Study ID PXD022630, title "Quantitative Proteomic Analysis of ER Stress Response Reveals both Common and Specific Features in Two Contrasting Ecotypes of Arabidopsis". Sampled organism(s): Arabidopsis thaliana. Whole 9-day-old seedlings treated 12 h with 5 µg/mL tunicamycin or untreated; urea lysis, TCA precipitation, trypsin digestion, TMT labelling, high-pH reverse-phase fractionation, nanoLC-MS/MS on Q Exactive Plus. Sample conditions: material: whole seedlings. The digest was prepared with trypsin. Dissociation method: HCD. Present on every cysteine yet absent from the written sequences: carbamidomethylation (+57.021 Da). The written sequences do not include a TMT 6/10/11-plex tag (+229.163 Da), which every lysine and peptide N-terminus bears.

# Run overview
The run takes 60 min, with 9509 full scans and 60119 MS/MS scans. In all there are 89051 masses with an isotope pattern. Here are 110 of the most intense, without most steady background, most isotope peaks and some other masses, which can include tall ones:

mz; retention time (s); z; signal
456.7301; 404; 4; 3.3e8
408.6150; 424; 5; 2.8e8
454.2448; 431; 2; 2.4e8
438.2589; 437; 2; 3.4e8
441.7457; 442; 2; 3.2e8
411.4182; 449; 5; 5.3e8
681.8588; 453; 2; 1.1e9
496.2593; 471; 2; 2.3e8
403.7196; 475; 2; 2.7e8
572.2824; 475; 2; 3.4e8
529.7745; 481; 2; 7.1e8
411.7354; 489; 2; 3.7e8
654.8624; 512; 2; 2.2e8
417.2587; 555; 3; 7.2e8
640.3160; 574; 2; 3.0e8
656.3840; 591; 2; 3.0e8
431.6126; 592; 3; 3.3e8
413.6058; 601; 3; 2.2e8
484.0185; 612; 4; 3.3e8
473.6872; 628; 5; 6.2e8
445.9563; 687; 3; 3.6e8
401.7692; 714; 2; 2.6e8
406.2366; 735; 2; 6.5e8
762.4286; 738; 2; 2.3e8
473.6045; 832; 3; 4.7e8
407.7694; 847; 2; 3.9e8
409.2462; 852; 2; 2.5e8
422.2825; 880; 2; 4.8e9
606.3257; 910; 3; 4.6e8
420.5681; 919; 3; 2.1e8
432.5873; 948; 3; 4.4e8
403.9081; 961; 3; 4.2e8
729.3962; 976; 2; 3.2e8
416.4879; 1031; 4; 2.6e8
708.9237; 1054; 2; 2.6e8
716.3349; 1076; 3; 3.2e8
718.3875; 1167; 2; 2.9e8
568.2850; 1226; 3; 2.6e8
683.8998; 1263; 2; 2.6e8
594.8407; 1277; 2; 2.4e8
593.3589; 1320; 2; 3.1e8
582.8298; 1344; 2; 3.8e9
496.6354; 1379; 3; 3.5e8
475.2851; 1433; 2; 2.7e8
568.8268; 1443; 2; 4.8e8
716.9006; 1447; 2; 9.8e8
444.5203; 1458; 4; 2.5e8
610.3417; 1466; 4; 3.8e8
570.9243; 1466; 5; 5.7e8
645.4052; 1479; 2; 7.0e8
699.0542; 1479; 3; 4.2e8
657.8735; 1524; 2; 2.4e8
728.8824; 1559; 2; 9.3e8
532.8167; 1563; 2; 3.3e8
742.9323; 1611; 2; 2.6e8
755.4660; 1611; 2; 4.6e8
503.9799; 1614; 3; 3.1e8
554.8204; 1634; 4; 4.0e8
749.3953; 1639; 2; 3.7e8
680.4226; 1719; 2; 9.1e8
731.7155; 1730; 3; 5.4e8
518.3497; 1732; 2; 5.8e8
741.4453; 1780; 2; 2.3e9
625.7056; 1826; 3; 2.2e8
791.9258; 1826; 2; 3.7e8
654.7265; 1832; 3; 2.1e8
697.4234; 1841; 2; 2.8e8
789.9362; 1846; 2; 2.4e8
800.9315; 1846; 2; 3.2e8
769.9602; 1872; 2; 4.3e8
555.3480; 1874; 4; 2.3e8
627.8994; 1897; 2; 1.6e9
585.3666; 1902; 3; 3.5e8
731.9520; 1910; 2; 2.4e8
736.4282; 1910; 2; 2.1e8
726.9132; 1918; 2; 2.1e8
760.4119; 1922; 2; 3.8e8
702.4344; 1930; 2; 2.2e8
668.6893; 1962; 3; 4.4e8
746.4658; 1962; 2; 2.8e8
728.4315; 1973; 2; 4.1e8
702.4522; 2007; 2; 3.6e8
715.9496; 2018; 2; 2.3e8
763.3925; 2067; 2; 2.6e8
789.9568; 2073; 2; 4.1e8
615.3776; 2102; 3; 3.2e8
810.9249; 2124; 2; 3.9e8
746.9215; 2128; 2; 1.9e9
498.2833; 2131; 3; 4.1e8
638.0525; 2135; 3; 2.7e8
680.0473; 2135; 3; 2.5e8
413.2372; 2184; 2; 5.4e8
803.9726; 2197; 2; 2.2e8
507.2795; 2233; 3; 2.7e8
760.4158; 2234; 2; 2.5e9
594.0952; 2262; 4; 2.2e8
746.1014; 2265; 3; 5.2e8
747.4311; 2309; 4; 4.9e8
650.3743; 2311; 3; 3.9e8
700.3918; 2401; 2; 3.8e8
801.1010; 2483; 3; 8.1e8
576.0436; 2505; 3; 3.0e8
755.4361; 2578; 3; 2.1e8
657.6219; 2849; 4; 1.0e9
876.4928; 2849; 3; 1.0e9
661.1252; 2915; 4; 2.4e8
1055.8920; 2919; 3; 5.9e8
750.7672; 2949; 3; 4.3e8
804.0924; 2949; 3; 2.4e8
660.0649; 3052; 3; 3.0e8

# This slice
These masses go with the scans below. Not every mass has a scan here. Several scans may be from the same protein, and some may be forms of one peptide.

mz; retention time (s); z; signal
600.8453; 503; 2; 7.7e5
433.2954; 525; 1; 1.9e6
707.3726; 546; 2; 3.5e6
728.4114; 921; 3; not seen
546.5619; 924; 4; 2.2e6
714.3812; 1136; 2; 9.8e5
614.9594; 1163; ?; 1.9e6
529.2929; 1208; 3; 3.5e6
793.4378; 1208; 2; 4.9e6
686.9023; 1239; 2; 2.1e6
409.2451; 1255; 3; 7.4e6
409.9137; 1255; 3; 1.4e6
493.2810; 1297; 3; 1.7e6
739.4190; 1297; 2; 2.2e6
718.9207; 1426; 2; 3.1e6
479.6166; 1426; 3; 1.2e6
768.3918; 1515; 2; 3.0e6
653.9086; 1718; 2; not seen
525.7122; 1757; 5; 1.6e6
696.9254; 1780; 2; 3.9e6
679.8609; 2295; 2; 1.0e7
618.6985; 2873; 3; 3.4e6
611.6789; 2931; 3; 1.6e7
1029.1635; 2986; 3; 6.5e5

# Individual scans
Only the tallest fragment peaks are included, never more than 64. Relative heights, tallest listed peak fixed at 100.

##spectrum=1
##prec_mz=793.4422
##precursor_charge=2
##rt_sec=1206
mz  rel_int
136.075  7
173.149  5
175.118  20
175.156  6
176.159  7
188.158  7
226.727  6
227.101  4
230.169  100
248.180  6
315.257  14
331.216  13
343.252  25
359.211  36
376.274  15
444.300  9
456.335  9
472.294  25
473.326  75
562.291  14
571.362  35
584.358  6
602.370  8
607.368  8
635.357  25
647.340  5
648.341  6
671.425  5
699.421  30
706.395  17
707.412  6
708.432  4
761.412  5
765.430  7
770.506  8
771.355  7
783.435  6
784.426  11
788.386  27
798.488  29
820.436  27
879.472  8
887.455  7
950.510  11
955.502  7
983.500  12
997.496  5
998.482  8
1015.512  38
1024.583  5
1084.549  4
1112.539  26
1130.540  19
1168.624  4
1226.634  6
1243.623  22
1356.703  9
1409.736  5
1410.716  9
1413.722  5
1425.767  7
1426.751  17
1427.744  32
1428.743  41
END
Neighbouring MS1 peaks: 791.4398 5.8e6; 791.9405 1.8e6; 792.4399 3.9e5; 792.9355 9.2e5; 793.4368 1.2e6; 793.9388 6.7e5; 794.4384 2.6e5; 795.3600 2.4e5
Matched peaks:
- y1 +R, 175.118
- y5, 562.291
- y7 +PE, 788.386
- y8 +V, 887.455
- y9 +Q, 1015.512
- y10 +D, 1130.540
- y11 +I, 1243.623
- b1 +L, 343.252
- b2 +I, 456.335
- b3 +D, 571.362
- b4 +Q, 699.421
- b5 +V, 798.488
- b7 +PE, 1024.583
- y7-NH3, 771.355
- y9-H2O, 997.496
- y9-NH3, 998.482
- a1, 315.257
- a4, 671.425
- prec-H2O^2, 784.426
- whole tag, 230.169
Proposed peptide: LIDQVPESNSVR - high, 90%
Source protein: Phosphoinositide phosphatase SAC7 (SAC7, Q9C5G5)

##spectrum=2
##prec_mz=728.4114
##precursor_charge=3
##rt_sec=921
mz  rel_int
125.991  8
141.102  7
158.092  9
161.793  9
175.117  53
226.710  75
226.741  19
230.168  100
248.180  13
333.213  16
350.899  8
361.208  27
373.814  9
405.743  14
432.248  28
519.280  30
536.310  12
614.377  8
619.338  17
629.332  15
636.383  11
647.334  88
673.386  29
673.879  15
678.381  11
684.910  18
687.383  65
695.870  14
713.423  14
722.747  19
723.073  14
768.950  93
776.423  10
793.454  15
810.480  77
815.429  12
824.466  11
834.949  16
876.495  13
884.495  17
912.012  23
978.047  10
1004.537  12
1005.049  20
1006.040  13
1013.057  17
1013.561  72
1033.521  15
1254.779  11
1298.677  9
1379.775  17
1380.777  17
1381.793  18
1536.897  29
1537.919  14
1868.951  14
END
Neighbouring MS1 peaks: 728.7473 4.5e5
Matched peaks:
- y1 +R, 175.117
- y6, 713.423
- y7 +P, 810.480
- y7^2, 405.743
- y9 +SK, 1254.779
- y11^2 +GG, 684.910
- y13 +PA, 1536.897
- y13^2, 768.950
- y15^2 +SQ, 876.495
- y16^2 +A, 912.012
- b1 +M, 361.208
- b2 +A, 432.248
- b3 +S, 519.280
- b4 +Q, 647.334
- b6 +PA, 815.429
- b10^2, 687.383
- b13^2 +PPT, 834.949
- b14^2 +V, 884.495
- b16^2 +QI, 1005.049
- y1-NH3, 158.092
- y7-NH3, 793.454
- y14-NH3^2, 824.466
- b4-H2O, 629.332
- b10-H2O^2, 678.381
- a1, 333.213
- a4, 619.338
- prec-NH3^3, 722.747
- whole tag, 230.168
- prec-NH3^3 isotope, 723.073
- y13 isotope, 1537.919
Proposed peptide: MASQPAGGSKPPTVQIR - very high, 99%
Source protein: Ras-related protein RABD2c (RABD2C, Q9SEH3)

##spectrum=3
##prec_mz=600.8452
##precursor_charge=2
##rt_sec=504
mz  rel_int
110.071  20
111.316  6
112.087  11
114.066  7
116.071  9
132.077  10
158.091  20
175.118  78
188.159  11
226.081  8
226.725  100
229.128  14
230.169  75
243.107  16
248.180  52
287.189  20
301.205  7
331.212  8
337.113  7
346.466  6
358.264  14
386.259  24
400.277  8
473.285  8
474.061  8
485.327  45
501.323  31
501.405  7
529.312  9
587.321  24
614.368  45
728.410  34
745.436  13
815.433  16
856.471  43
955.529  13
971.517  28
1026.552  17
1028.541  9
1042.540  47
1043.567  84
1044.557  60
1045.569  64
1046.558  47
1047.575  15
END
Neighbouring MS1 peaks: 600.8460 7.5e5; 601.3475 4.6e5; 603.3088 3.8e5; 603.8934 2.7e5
Matched peaks:
- y1 +R, 175.118
- y4 +QVA, 473.285
- y5 +N, 587.321
- y7 +VE, 815.433
- b1 +G, 287.189
- b2 +V, 386.259
- b3 +V, 485.327
- b4 +E, 614.368
- b5 +N, 728.410
- b6 +Q, 856.471
- b7 +V, 955.529
- y1-NH3, 158.091
- y2-NH3, 229.128
- a2, 358.264
- imm. R-NH3, 112.087
- whole tag, 230.169
Proposed peptide: GVVENQVAR - very high, 99%
Source protein: Protein unc-13 homolog (PATROL1, Q8RX56)

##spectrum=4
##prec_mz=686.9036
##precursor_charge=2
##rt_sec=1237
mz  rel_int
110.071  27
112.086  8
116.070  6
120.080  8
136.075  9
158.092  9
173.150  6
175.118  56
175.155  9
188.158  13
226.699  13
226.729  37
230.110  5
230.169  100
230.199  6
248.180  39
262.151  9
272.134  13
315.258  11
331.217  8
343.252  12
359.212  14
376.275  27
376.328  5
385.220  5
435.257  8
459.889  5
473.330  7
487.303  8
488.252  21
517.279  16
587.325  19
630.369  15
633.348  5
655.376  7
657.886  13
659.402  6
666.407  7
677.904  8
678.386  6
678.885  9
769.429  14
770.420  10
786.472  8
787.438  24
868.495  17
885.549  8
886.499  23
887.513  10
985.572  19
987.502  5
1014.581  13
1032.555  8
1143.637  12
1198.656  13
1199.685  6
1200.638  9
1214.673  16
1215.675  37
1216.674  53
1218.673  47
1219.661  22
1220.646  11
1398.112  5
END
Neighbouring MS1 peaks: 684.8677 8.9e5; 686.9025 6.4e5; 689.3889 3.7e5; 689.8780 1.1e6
Matched peaks:
- y1 +R, 175.118
- y4 +VVN, 487.303
- y7 +VTV, 786.472
- y8 +V, 885.549
- y9 +E, 1014.581
- b1 +E, 359.212
- b2 +E, 488.252
- b3 +V, 587.325
- b5 +VT, 787.438
- b6 +V, 886.499
- b7 +V, 985.572
- b9 +VN, 1198.656
- y1-NH3, 158.092
- y2-NH3, 272.134
- y7-NH3^2, 385.220
- b5-H2O, 769.429
- b6-H2O, 868.495
- a1, 331.217
- prec-H2O^2, 677.904
- prec-NH3^2, 678.386
- imm. R-NH3, 112.086
- whole tag, 230.169
- prec-NH3^2 isotope, 678.885
- b5-H2O isotope, 770.420
- b6 isotope, 887.513
Proposed peptide: EEVVTVVVNR - very high, 99%
Source protein: Alpha-mannosidase 2 (GMII, Q9LFR0)

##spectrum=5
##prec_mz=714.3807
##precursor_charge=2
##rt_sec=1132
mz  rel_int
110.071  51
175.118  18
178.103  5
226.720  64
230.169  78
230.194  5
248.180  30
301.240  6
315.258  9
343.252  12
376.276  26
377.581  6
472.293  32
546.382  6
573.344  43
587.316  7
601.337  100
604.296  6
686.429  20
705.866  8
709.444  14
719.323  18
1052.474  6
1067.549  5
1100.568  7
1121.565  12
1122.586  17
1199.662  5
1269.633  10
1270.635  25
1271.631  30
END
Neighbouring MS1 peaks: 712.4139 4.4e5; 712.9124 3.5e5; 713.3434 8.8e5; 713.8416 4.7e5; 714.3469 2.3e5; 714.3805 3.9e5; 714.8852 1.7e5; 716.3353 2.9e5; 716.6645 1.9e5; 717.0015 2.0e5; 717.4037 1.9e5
Matched peaks:
- y1 +K, 376.276
- y3 +GL, 546.382
- y4 +Y, 709.444
- y7 +END, 1067.549
- b3 +MEN, 604.296
- b4 +D, 719.323
- prec-NH3^2, 705.866
- whole tag, 230.169
Proposed peptide: MENDYGLK - high, 90%
Source protein: Small ribosomal subunit protein mL104 (rPPR9) (PNM1, Q9FME4)

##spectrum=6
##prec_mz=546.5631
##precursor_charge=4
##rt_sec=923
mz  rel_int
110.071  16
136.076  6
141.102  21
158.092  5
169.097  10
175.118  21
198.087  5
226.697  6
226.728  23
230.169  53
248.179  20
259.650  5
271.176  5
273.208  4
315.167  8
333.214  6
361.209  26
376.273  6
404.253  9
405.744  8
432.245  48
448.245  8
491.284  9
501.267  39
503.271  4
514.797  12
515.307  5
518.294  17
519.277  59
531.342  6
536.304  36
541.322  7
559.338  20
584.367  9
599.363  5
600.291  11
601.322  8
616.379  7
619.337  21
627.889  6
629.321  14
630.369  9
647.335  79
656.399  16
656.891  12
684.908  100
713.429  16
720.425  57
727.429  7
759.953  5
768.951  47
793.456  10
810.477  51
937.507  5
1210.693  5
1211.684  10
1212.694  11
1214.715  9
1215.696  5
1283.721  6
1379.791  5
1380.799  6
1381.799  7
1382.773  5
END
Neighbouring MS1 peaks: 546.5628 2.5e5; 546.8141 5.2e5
The same neutral mass as scan 2, at another charge and at about the same time. The peaks in common include that scan's b3, b4, y1, y6, y7, y7^2, y11^2 and y13^2.
Matched peaks:
- y1 +R, 175.118
- y5, 616.379
- y6 +P, 713.429
- y7 +P, 810.477
- y7^2, 405.744
- y8^2 +K, 584.367
- y9^2 +S, 627.889
- y10^2 +G, 656.399
- y11^2 +G, 684.908
- y12^2 +A, 720.425
- y13^2 +P, 768.951
- b1 +M, 361.209
- b2 +A, 432.245
- b3 +S, 519.277
- b4 +Q, 647.335
- y1-NH3, 158.092
- y2-NH3, 271.176
- y7-NH3, 793.456
- y13-H2O^2, 759.953
- b3-H2O, 501.267
- b4-H2O, 629.321
- a1, 333.214
- a2, 404.253
- a3, 491.284
- a4, 619.337
- internal PA-CO, 141.102
- internal PA, 169.097
- internal GGSK, 559.338
- internal GSKP, 599.363
- internal PAGGSK, 727.429
- whole tag, 230.169
- y10^2 isotope, 656.891
Proposed peptide: MASQPAGGSKPPTVQIR - very high, 99%
Source protein: Ras-related protein RABD2c (RABD2C, Q9SEH3)

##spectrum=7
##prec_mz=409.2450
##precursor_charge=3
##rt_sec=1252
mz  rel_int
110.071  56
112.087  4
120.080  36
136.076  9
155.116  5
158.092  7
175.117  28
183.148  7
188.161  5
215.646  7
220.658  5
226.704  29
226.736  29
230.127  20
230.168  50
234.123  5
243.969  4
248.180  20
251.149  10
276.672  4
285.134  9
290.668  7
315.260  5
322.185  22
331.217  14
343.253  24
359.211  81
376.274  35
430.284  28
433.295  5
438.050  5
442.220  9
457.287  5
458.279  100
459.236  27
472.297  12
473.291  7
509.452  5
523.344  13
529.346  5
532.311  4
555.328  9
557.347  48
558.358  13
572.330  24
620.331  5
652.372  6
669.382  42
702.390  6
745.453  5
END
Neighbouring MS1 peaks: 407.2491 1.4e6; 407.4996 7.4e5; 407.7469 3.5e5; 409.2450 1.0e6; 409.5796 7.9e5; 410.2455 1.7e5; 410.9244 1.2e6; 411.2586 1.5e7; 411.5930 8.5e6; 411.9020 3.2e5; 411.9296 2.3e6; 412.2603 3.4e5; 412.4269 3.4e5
Matched peaks:
- y1 +R, 175.117
- y2 +F, 322.185
- y3 +H, 459.236
- y3^2, 230.127
- y4 +L, 572.330
- y5 +P, 669.382
- b1 +E, 359.211
- b2 +V, 458.279
- b3 +V, 557.347
- y1-NH3, 158.092
- y3-NH3, 442.220
- a1, 331.217
- a2, 430.284
- a3, 529.346
- internal LH, 251.149
- internal HF, 285.134
- imm. H, 110.071
- imm. R-NH3, 112.087
- imm. F, 120.080
- whole tag, 230.168
- b3 isotope, 558.358
Proposed peptide: EVVPLHFR - very high, 99%
Source protein: Probable manganese-transporting ATPase PDR2 (PDR2, Q9LT02)

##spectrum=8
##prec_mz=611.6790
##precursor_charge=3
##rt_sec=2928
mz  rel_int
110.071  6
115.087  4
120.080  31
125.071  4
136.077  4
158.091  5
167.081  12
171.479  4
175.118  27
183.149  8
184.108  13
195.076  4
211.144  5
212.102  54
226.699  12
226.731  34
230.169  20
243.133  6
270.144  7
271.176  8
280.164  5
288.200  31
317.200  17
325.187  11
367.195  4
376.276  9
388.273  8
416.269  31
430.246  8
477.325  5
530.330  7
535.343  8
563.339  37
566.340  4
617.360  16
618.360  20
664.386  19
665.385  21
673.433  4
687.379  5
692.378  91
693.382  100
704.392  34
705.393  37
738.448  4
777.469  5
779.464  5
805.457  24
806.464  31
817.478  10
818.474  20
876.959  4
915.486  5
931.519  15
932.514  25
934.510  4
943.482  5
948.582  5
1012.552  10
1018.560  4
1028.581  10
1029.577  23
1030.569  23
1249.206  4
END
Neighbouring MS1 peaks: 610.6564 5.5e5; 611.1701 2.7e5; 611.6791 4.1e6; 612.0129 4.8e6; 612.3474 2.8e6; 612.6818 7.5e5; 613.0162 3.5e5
Matched peaks:
- y1 +R, 175.118
- y2 +I, 288.200
- y4 +LE, 530.330
- y5 +S, 617.360
- y6 +S, 704.392
- y7 +L, 817.478
- y8 +N, 931.519
- y9 +P, 1028.581
- b1 +S, 317.200
- b2 +V, 416.269
- b3 +F, 563.339
- b4 +E, 692.378
- b5 +L, 805.457
- y1-NH3, 158.091
- y2-NH3, 271.176
- y6-NH3, 687.379
- a2, 388.273
- a3, 535.343
- a4, 664.386
- a5, 777.469
- internal LP-CO, 183.149
- internal PN-CO, 184.108
- internal LP, 211.144
- internal PN, 212.102
- internal EL, 243.133
- internal LPN, 325.187
- imm. F, 120.080
- whole tag, 230.169
Proposed peptide: SVFELPNLSSLEIR - very high, 99%
Source protein: UDP-glycosyltransferase 75B1 (UGT75B1, Q9LR44)

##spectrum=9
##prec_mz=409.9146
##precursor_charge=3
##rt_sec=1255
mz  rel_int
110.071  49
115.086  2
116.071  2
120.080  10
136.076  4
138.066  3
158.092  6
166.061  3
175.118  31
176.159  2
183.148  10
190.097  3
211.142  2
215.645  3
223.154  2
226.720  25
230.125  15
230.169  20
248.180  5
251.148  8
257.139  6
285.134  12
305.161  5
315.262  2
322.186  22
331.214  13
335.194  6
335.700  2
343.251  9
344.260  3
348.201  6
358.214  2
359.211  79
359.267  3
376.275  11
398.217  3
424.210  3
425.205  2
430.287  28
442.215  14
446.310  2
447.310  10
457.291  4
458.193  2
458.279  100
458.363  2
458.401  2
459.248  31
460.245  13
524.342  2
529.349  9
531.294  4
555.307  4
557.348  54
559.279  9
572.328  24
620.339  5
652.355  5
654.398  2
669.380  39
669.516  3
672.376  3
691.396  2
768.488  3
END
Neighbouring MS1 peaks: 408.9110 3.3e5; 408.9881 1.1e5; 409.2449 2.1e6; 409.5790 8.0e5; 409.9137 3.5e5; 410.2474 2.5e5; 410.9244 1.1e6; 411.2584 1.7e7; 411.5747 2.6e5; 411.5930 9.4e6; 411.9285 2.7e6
Matched peaks:
- y1 +R, 175.118
- y2 +F, 322.186
- y3 +H, 459.248
- y3^2, 230.125
- y4 +L, 572.328
- y5 +P, 669.380
- y5^2, 335.194
- b1 +E, 359.211
- b2 +V, 458.279
- b3 +V, 557.348
- b4 +P, 654.398
- y1-NH3, 158.092
- y2-NH3, 305.161
- y3-NH3, 442.215
- y5-NH3, 652.355
- a1, 331.214
- a2, 430.287
- a3, 529.349
- internal PL-CO, 183.148
- internal PL, 211.142
- internal LH-CO, 223.154
- internal LH, 251.148
- internal HF-CO, 257.139
- internal HF, 285.134
- internal PLH, 348.201
- internal LHF, 398.217
- imm. H, 110.071
- imm. F, 120.080
- whole tag, 230.169
- y5^2 isotope, 335.700
- y3 isotope, 460.245
Proposed peptide: EVVPLHFR at M+2 - very high, 99%
Source protein: Probable manganese-transporting ATPase PDR2 (PDR2, Q9LT02)

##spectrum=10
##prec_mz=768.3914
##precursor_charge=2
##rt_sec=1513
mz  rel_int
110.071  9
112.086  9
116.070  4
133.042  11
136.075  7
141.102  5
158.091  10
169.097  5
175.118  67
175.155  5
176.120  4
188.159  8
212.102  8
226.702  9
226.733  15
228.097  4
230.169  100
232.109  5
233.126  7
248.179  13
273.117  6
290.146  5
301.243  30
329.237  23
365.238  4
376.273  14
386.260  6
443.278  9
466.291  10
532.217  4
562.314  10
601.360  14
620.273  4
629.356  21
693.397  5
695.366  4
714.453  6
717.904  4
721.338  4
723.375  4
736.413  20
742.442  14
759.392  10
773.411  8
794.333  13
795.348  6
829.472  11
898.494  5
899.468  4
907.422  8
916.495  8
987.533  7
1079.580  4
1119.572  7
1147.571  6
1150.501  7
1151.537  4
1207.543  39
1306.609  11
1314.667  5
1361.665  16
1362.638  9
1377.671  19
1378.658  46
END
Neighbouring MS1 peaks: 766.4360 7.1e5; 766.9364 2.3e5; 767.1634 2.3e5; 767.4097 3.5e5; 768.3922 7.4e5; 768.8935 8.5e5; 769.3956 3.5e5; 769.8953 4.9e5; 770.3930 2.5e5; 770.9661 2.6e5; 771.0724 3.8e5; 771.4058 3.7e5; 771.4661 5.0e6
Matched peaks:
- y1 +R, 175.118
- y2 +D, 290.146
- y5 +ACV, 620.273
- y7 +SS, 794.333
- y8 +I, 907.422
- y10 +GW, 1150.501
- y11 +G, 1207.543
- b1 +V, 329.237
- b2 +G, 386.260
- b3 +G, 443.278
- b4 +W, 629.356
- b5 +I, 742.442
- b6 +S, 829.472
- b7 +S, 916.495
- b8 +A, 987.533
- b9 +C, 1147.571
- b11 +VD, 1361.665
- y1-NH3, 158.091
- y2-NH3, 273.117
- y4-NH3, 532.217
- b7-H2O, 898.494
- a1, 301.243
- a4, 601.360
- a5, 714.453
- a9, 1119.572
- prec-H2O^2, 759.392
- imm. R-NH3, 112.086
- imm. C(cam), 133.042
- whole tag, 230.169
- y1 isotope, 176.120
- y7 isotope, 795.348
Proposed peptide: VGGWISSACVDR - very high, 99%
Source protein: Translation initiation factor eIF2B subunit gamma (At5g19485, Q1G3F7)

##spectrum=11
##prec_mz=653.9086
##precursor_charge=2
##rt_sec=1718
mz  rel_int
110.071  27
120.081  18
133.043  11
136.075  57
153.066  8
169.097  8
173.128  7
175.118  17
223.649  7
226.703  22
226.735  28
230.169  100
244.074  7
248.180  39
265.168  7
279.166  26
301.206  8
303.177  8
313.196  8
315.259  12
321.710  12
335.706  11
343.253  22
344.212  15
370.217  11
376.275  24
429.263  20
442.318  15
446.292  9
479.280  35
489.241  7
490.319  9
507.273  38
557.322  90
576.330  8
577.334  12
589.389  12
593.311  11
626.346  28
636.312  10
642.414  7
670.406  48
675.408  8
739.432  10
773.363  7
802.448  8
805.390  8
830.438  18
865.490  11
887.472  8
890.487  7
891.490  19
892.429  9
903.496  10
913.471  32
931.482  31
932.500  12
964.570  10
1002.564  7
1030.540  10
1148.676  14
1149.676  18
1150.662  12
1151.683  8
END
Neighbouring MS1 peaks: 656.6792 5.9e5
Matched peaks:
- y1 +K, 376.275
- y2 +N, 490.319
- y5 +FVE, 865.490
- y6 +V, 964.570
- b1 +I, 343.253
- b2 +V, 442.318
- b3 +F, 589.389
- a1, 315.259
- imm. F, 120.081
- whole tag, 230.169
Proposed peptide: IVFVENK - low, 45%; else LVFVENK - low, 45%
Source protein: Probable manganese-transporting ATPase PDR2 (PDR2, Q9LT02)

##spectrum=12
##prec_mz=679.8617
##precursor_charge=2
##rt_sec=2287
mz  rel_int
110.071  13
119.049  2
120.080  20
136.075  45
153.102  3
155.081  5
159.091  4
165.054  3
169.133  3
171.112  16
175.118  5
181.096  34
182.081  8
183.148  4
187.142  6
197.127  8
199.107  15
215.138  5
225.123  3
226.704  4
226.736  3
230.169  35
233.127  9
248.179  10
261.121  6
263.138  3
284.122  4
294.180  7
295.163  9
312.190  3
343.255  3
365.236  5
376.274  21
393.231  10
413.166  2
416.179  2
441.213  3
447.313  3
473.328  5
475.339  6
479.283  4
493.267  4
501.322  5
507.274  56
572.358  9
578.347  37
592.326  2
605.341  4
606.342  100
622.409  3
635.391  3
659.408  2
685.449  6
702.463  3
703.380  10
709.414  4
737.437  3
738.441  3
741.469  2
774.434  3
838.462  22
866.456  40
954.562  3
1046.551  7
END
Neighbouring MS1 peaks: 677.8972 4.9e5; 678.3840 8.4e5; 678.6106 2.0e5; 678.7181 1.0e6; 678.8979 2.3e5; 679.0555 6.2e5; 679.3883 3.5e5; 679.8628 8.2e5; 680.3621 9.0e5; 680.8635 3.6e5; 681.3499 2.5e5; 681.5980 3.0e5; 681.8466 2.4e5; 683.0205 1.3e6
Matched peaks:
- y1 +Y, 182.081
- y2 +L, 295.163
- y4 +PT, 493.267
- b1 +Y, 393.231
- b2 +N, 507.274
- b3 +V, 606.342
- b5 +PY, 866.456
- b7-H2O, 1046.551
- a1, 365.236
- a2, 479.283
- a3, 578.347
- a5, 838.462
- internal VP-CO, 169.133
- internal PT-CO, 171.112
- internal PT-H2O, 181.096
- internal TL-CO, 187.142
- internal VP, 197.127
- internal PT, 199.107
- internal TL, 215.138
- internal PY-CO, 233.127
- internal PY, 261.121
- internal PTL-H2O, 294.180
- internal PTL, 312.190
- imm. Y, 136.075
- whole tag, 230.169
Proposed peptide: YNVPYPTLY - very high, 99%
Source protein: Glutathione S-transferase 3, mitochondrial (At1g65820, F4IBL0)

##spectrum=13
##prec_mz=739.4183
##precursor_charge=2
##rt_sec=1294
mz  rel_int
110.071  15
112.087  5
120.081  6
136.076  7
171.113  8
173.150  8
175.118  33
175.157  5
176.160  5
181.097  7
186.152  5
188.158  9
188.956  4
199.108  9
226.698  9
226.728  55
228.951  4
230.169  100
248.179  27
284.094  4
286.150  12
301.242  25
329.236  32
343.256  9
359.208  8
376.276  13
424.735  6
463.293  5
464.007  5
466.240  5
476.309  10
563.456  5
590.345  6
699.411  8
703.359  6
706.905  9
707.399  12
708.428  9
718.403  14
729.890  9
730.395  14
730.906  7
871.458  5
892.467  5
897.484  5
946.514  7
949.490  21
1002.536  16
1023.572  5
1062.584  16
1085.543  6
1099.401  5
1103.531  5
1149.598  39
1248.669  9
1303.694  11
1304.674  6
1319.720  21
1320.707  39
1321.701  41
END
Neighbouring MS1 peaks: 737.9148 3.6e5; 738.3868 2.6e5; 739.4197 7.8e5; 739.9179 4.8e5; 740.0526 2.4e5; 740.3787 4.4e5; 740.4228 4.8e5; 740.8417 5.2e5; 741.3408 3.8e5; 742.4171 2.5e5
Matched peaks:
- y1 +R, 175.118
- y10, 1002.536
- y11 +F, 1149.598
- b1 +V, 329.236
- b2 +F, 476.309
- b4 +GG, 590.345
- b5 +Q, 718.403
- b7 +SS, 892.467
- b8 +G, 949.490
- b9 +L, 1062.584
- b11 +IQ, 1303.694
- y2-NH3, 286.150
- y8-NH3, 871.458
- a1, 301.242
- prec-NH3^2, 730.906
- imm. R-NH3, 112.087
- imm. F, 120.081
- whole tag, 230.169
Proposed peptide: VFGGQSSGLIQR - very high, 99%
Source protein: E3 ubiquitin-protein ligase RNF170-like protein (DUF 1232) (At1g22510, F4I1E4)

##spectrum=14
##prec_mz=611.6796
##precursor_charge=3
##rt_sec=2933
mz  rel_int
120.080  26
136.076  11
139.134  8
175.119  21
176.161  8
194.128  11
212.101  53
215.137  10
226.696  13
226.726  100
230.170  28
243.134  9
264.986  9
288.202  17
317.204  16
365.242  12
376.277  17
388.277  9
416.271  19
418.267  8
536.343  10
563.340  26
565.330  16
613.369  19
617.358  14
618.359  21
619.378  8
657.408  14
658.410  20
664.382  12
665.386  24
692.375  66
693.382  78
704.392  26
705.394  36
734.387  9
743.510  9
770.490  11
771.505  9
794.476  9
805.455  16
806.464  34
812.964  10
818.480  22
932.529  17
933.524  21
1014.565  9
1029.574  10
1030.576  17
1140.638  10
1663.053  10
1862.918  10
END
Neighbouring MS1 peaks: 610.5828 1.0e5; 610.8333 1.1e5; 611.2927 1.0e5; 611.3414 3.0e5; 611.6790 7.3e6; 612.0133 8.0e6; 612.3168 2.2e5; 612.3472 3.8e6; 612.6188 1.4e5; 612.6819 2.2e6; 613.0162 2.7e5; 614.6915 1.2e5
The same precursor as scan 8 and at about the same time. The peaks in common include scan 8's b2, b3, b4, b5, y1, y2, y5 and y6.
Matched peaks:
- y1 +R, 175.119
- y2 +I, 288.202
- y5 +SLE, 617.358
- y6 +S, 704.392
- b1 +S, 317.204
- b2 +V, 416.271
- b3 +F, 563.340
- b4 +E, 692.375
- b5 +L, 805.455
- a2, 388.277
- a4, 664.382
- imm. F, 120.080
- whole tag, 230.170
Proposed peptide: SVFELPNLSSLEIR - very high, 99%
Source protein: UDP-glycosyltransferase 75B1 (UGT75B1, Q9LR44)

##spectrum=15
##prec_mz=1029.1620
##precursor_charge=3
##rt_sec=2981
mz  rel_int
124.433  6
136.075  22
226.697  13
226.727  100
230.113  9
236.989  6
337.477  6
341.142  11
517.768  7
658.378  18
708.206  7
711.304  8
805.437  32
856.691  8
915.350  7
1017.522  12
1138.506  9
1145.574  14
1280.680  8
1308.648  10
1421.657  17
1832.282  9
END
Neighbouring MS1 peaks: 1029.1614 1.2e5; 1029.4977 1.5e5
Matched peaks:
- y11, 1138.506
- y14 +PAD, 1421.657
- y14^2, 711.304
- b3 +LWE, 658.378
- b4 +F, 805.437
- b6 +PD, 1017.522
- b7 +Q, 1145.574
- b8 +Y, 1308.648
- internal PDQ, 341.142
- imm. Y, 136.075
Proposed peptide: LWEFPDQYIIEPADGSGSSCLDISR at M+1 - high, 90%
Source protein: Phosphoinositide phosphatase SAC7 (SAC7, Q9C5G5)

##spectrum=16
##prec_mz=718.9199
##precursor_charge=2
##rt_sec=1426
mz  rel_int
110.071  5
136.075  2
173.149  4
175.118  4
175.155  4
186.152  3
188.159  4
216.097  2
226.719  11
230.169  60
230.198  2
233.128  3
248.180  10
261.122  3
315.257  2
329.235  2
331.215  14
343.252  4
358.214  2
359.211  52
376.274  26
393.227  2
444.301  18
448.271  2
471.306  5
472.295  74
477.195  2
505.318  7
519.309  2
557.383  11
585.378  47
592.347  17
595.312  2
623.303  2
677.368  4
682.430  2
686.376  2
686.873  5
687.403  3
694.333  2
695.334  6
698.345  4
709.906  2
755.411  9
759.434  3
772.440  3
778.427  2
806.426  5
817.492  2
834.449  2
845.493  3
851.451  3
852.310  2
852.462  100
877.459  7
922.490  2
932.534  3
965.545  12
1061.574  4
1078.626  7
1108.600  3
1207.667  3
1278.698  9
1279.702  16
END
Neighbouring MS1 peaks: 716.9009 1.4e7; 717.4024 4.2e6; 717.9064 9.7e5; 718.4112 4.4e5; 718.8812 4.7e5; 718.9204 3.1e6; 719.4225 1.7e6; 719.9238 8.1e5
Matched peaks:
- y1 +K, 376.274
- y2 +E, 505.318
- y3 +S, 592.347
- y4 +Y, 755.411
- y5 +P, 852.462
- y6 +I, 965.545
- y7 +I, 1078.626
- b1 +E, 359.211
- b2 +I, 472.295
- b3 +I, 585.378
- b4 +P, 682.430
- b5 +Y, 845.493
- b7 +SE, 1061.574
- y5-H2O, 834.449
- a1, 331.215
- a2, 444.301
- a3, 557.383
- a5, 817.492
- internal PY-CO, 233.128
- internal PY, 261.122
- internal PYSE, 477.195
- imm. Y, 136.075
- whole tag, 230.169
Proposed peptide: EIIPYSEK - very high, 99%
Source protein: Probable manganese-transporting ATPase PDR2 (PDR2, Q9LT02)

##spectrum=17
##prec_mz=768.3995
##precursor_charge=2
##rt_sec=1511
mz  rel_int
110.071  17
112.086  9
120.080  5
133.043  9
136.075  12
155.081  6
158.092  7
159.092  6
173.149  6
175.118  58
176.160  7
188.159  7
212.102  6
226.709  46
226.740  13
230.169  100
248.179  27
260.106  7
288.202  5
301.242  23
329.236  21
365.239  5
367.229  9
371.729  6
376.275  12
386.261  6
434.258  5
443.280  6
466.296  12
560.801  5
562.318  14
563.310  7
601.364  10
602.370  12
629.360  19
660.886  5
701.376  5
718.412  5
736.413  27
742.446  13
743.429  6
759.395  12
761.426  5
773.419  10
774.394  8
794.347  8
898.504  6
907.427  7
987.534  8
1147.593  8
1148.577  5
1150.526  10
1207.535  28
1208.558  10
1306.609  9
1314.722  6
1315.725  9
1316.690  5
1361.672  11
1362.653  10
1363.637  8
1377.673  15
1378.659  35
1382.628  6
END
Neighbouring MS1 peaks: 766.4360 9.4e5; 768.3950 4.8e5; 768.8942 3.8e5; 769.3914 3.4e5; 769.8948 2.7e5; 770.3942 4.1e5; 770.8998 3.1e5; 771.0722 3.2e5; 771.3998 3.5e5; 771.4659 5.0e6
The same precursor as scan 10 and at about the same time. Recurring here: that scan's b8, b9, b11, y1, y7, y8, y10 and y11.
Matched peaks:
- y1 +R, 175.118
- y7, 794.347
- y8 +I, 907.427
- y10 +GW, 1150.526
- y11 +G, 1207.535
- b1 +V, 329.236
- b2 +G, 386.261
- b3 +G, 443.280
- b4 +W, 629.360
- b5 +I, 742.446
- b8 +SSA, 987.534
- b9 +C, 1147.593
- b11 +VD, 1361.672
- y1-NH3, 158.092
- b7-H2O, 898.504
- a1, 301.242
- a4, 601.364
- prec-H2O^2, 759.395
- imm. R-NH3, 112.086
- imm. C(cam), 133.043
- imm. W, 159.092
- whole tag, 230.169
- b9 isotope, 1148.577
- y11 isotope, 1208.558
- b11 isotope, 1362.653
- b11 2nd isotope, 1363.637
Proposed peptide: VGGWISSACVDR - high, 90%
Source protein: Translation initiation factor eIF2B subunit gamma (At5g19485, Q1G3F7)

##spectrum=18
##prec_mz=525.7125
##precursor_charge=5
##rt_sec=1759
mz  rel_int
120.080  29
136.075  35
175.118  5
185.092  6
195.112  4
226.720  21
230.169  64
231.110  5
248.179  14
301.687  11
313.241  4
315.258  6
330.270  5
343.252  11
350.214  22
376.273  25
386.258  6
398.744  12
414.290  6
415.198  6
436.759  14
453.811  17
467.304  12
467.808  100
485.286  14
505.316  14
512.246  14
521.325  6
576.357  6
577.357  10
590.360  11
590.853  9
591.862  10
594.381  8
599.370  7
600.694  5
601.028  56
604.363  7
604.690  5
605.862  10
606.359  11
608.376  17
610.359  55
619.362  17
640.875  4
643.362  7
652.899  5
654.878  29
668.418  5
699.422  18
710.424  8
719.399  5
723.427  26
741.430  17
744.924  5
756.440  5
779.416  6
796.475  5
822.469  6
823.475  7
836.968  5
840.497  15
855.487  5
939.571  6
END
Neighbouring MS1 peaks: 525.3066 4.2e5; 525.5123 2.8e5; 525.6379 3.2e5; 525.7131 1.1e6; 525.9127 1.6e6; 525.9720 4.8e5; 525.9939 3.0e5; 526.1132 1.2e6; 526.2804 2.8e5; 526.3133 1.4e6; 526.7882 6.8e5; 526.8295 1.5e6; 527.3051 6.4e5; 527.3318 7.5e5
Matched peaks:
- y1 +K, 376.273
- y2 +E, 505.316
- y3^2 +P, 301.687
- y4 +P, 699.422
- y4^2, 350.214
- y5 +P, 796.475
- y5^2, 398.744
- y8^2 +EYK, 723.427
- b1 +L, 343.252
- b3 +FE, 619.362
- b5^2 +PR, 436.759
- b6^2 +P, 485.286
- b8^2 +PL, 590.360
- b9^2 +E, 654.878
- b11^3 +YK, 610.359
- b5-NH3, 855.487
- a1, 315.258
- internal PP, 195.112
- internal YK, 521.325
- imm. F, 120.080
- imm. Y, 136.075
- whole tag, 230.169
- b8^2 isotope, 590.853
Proposed peptide: LFEPRPPLEYKPPPEK - very high, 99%
Source protein: U1 small nuclear ribonucleoprotein 70 kDa (RNU1, Q42404)

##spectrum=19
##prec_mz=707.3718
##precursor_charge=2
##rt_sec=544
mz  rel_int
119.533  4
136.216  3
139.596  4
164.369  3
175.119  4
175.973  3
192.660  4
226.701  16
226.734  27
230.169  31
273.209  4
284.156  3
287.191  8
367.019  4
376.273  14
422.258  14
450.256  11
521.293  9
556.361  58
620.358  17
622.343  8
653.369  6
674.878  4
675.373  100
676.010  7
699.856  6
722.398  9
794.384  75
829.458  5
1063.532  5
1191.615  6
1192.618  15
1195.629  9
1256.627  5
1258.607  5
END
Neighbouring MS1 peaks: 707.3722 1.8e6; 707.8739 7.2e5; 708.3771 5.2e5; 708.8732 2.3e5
Matched peaks:
- y1 +K, 376.273
- y3 +PM(+15.99), 620.358
- b1 +G, 287.191
- b2 +Y, 450.256
- b3 +A, 521.293
- b4 +T, 622.343
- b6 +GD, 794.384
- y3-CH4SO, 556.361
- y6-CH4SO, 829.458
- a2, 422.258
- prec-CH4SO^2, 675.373
- whole tag, 230.169
Proposed peptide: GYATGDPM(+15.99)K - very high, 99%
Source protein: Glutathione S-transferase 3, mitochondrial (At1g65820, F4IBL0)

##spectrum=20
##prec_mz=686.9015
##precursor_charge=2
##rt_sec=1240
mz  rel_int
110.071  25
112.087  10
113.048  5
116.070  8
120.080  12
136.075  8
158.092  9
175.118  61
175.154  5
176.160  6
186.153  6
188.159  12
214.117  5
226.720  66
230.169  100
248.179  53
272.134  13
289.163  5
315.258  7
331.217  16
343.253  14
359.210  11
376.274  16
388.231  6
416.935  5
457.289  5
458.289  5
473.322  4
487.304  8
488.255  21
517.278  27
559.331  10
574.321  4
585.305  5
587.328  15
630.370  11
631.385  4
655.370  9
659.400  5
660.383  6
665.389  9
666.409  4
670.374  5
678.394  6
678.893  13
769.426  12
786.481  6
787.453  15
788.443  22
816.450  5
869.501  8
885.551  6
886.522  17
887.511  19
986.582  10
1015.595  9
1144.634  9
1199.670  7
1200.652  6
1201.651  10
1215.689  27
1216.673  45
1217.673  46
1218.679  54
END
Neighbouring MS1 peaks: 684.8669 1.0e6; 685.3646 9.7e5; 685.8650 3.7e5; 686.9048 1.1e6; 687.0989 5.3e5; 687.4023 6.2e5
Same precursor as scan 4 and at about the same time. Shared peaks include scan 4's b1, b2, b3, b5, y1, y4, y7 and y8.
Matched peaks:
- y1 +R, 175.118
- y2 +N, 289.163
- y3 +V, 388.231
- y4 +V, 487.304
- y7 +VTV, 786.481
- y8 +V, 885.551
- b1 +E, 359.210
- b2 +E, 488.255
- b3 +V, 587.328
- b5 +VT, 787.453
- b6 +V, 886.522
- y1-NH3, 158.092
- y2-NH3, 272.134
- y6-NH3, 670.374
- b5-H2O, 769.426
- a1, 331.217
- a3, 559.331
- prec-NH3^2, 678.394
- imm. R-NH3, 112.087
- whole tag, 230.169
- b6 isotope, 887.511
Proposed peptide: EEVVTVVVNR - very high, 99%
Source protein: Alpha-mannosidase 2 (GMII, Q9LFR0)

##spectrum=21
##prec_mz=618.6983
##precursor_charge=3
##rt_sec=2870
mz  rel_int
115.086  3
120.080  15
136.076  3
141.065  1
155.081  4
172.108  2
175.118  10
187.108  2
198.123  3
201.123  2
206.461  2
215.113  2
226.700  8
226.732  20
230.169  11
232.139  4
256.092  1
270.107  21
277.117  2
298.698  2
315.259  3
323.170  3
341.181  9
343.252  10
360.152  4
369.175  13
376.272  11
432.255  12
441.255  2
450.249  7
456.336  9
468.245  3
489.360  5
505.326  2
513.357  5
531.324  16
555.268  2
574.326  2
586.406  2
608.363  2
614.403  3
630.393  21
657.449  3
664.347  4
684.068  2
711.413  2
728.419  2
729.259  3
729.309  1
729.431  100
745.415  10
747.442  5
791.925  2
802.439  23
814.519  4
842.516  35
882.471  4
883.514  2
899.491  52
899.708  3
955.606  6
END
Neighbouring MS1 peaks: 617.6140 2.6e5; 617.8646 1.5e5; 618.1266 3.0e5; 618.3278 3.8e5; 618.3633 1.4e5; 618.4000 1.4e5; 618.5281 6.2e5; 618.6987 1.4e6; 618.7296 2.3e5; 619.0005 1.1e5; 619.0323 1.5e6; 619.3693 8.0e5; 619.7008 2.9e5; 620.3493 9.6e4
Matched peaks:
- y1 +R, 175.118
- y2 +G, 232.139
- y4 +SI, 432.255
- y5 +V, 531.324
- y6 +V, 630.393
- y7 +D, 745.415
- y8 +G, 802.439
- y9 +P, 899.491
- y9^2, 450.249
- b1 +L, 343.252
- b2 +L, 456.336
- b3 +G, 513.357
- b4 +T, 614.403
- b5 +D, 729.431
- b6 +L, 842.516
- b7 +L, 955.606
- y2-NH3, 215.113
- y9-NH3, 882.471
- b5-H2O, 711.413
- a1, 315.259
- a4, 586.406
- a6, 814.519
- internal PG, 155.081
- internal VS, 187.108
- internal SI, 201.123
- internal PGD, 270.107
- internal PGDV, 369.175
- internal PGDVV, 468.245
- internal PGDVVS, 555.268
- whole tag, 230.169
Proposed peptide: LLGTDLLPGDVVSIGR - very high, 99%
Source protein: Probable manganese-transporting ATPase PDR2 (PDR2, Q9LT02)

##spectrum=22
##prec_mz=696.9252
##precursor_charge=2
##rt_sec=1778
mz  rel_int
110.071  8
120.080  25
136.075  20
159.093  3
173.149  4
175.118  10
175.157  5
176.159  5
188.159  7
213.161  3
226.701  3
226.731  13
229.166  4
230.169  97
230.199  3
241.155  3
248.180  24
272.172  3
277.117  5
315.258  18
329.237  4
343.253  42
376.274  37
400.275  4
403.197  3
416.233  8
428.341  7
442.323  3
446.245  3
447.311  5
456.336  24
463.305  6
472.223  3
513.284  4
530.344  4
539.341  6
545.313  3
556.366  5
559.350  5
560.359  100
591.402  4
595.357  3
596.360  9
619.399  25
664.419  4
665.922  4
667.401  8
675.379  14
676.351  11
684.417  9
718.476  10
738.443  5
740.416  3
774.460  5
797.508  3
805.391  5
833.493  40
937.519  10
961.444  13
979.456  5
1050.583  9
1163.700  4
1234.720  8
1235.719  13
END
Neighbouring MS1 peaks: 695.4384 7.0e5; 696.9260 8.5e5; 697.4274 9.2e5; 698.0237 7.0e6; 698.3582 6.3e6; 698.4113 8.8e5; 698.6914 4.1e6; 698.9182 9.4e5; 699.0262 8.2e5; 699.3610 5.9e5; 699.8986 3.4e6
Matched peaks:
- y1 +K, 376.274
- y2 +S, 463.305
- y3 +P, 560.359
- y4 +D, 675.379
- y5 +V, 774.460
- y6 +Y, 937.519
- b1 +L, 343.253
- b2 +I, 456.336
- b3 +Y, 619.399
- b5 +VD, 833.493
- a1, 315.258
- a2, 428.341
- a3, 591.402
- imm. Y, 136.075
- whole tag, 230.169
Proposed peptide: LIYVDPSK - very high, 99%
Source protein: 3-phosphoinositide-dependent protein kinase 1 (PDPK1, Q9XF67) (or a close relative)

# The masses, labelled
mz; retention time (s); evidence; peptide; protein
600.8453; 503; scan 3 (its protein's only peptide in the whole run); GVVENQVAR; PATROL1 (rests on one peptide)
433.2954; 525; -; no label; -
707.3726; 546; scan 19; GYATGDPM(+15.99)K; Glutathione S-transferase 3, mitochondrial (F4IBL0)
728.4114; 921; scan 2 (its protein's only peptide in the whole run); MASQPAGGSKPPTVQIR; RABD2C (rests on one peptide)
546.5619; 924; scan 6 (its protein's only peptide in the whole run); MASQPAGGSKPPTVQIR; RABD2C (rests on one peptide)
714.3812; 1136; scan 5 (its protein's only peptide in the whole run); MENDYGLK; PNM1 (rests on one peptide)
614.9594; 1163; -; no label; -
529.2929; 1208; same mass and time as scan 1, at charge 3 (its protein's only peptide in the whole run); LIDQVPESNSVR; SAC7 (rests on one peptide)
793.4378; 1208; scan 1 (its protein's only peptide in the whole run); LIDQVPESNSVR; SAC7 (rests on one peptide)
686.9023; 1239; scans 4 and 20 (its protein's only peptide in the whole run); EEVVTVVVNR; GMII (rests on one peptide)
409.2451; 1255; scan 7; EVVPLHFR; PDR2
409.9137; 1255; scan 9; EVVPLHFR at M+2; PDR2
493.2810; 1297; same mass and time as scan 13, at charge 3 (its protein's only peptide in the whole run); VFGGQSSGLIQR; E3 ubiquitin-protein ligase RNF170-like protein (DUF 1232) (F4I1E4) (rests on one peptide)
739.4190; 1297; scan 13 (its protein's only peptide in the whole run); VFGGQSSGLIQR; E3 ubiquitin-protein ligase RNF170-like protein (DUF 1232) (F4I1E4) (rests on one peptide)
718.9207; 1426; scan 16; EIIPYSEK; PDR2
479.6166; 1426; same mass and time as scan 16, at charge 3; EIIPYSEK; PDR2
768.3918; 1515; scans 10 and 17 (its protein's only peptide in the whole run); VGGWISSACVDR; Translation initiation factor eIF2B subunit gamma (Q1G3F7) (rests on one peptide)
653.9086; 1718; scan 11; IVFVENK (I or L uncertain); PDR2
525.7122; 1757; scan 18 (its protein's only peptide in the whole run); LFEPRPPLEYKPPPEK; RNU1 (rests on one peptide)
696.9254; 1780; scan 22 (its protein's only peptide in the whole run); LIYVDPSK; PDPK1 (or a close relative) (rests on one peptide)
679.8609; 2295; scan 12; YNVPYPTLY; Glutathione S-transferase 3, mitochondrial (F4IBL0)
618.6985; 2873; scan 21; LLGTDLLPGDVVSIGR; PDR2
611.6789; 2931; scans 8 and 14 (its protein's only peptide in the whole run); SVFELPNLSSLEIR; UGT75B1 (rests on one peptide)
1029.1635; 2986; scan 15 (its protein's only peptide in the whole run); LWEFPDQYIIEPADGSGSSCLDISR at M+1; SAC7 (rests on one peptide)

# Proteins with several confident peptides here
- Scans 1 and 15: 2 peptides of Phosphoinositide phosphatase SAC7 (SAC7, Q9C5G5). These scans cover residues 16-40 and 47-58 of its 597 residues.
- Scans 7, 9, 11, 16 and 21: 4 peptides of Probable manganese-transporting ATPase PDR2 (PDR2, Q9LT02). These scans cover residues 105-112, 268-283, 536-542 and 741-748 of its 1179 residues.
- Scans 12 and 19: 2 peptides of Glutathione S-transferase 3, mitochondrial (At1g65820, F4IBL0). These scans cover residues 40-48 and 109-117 of its 194 residues.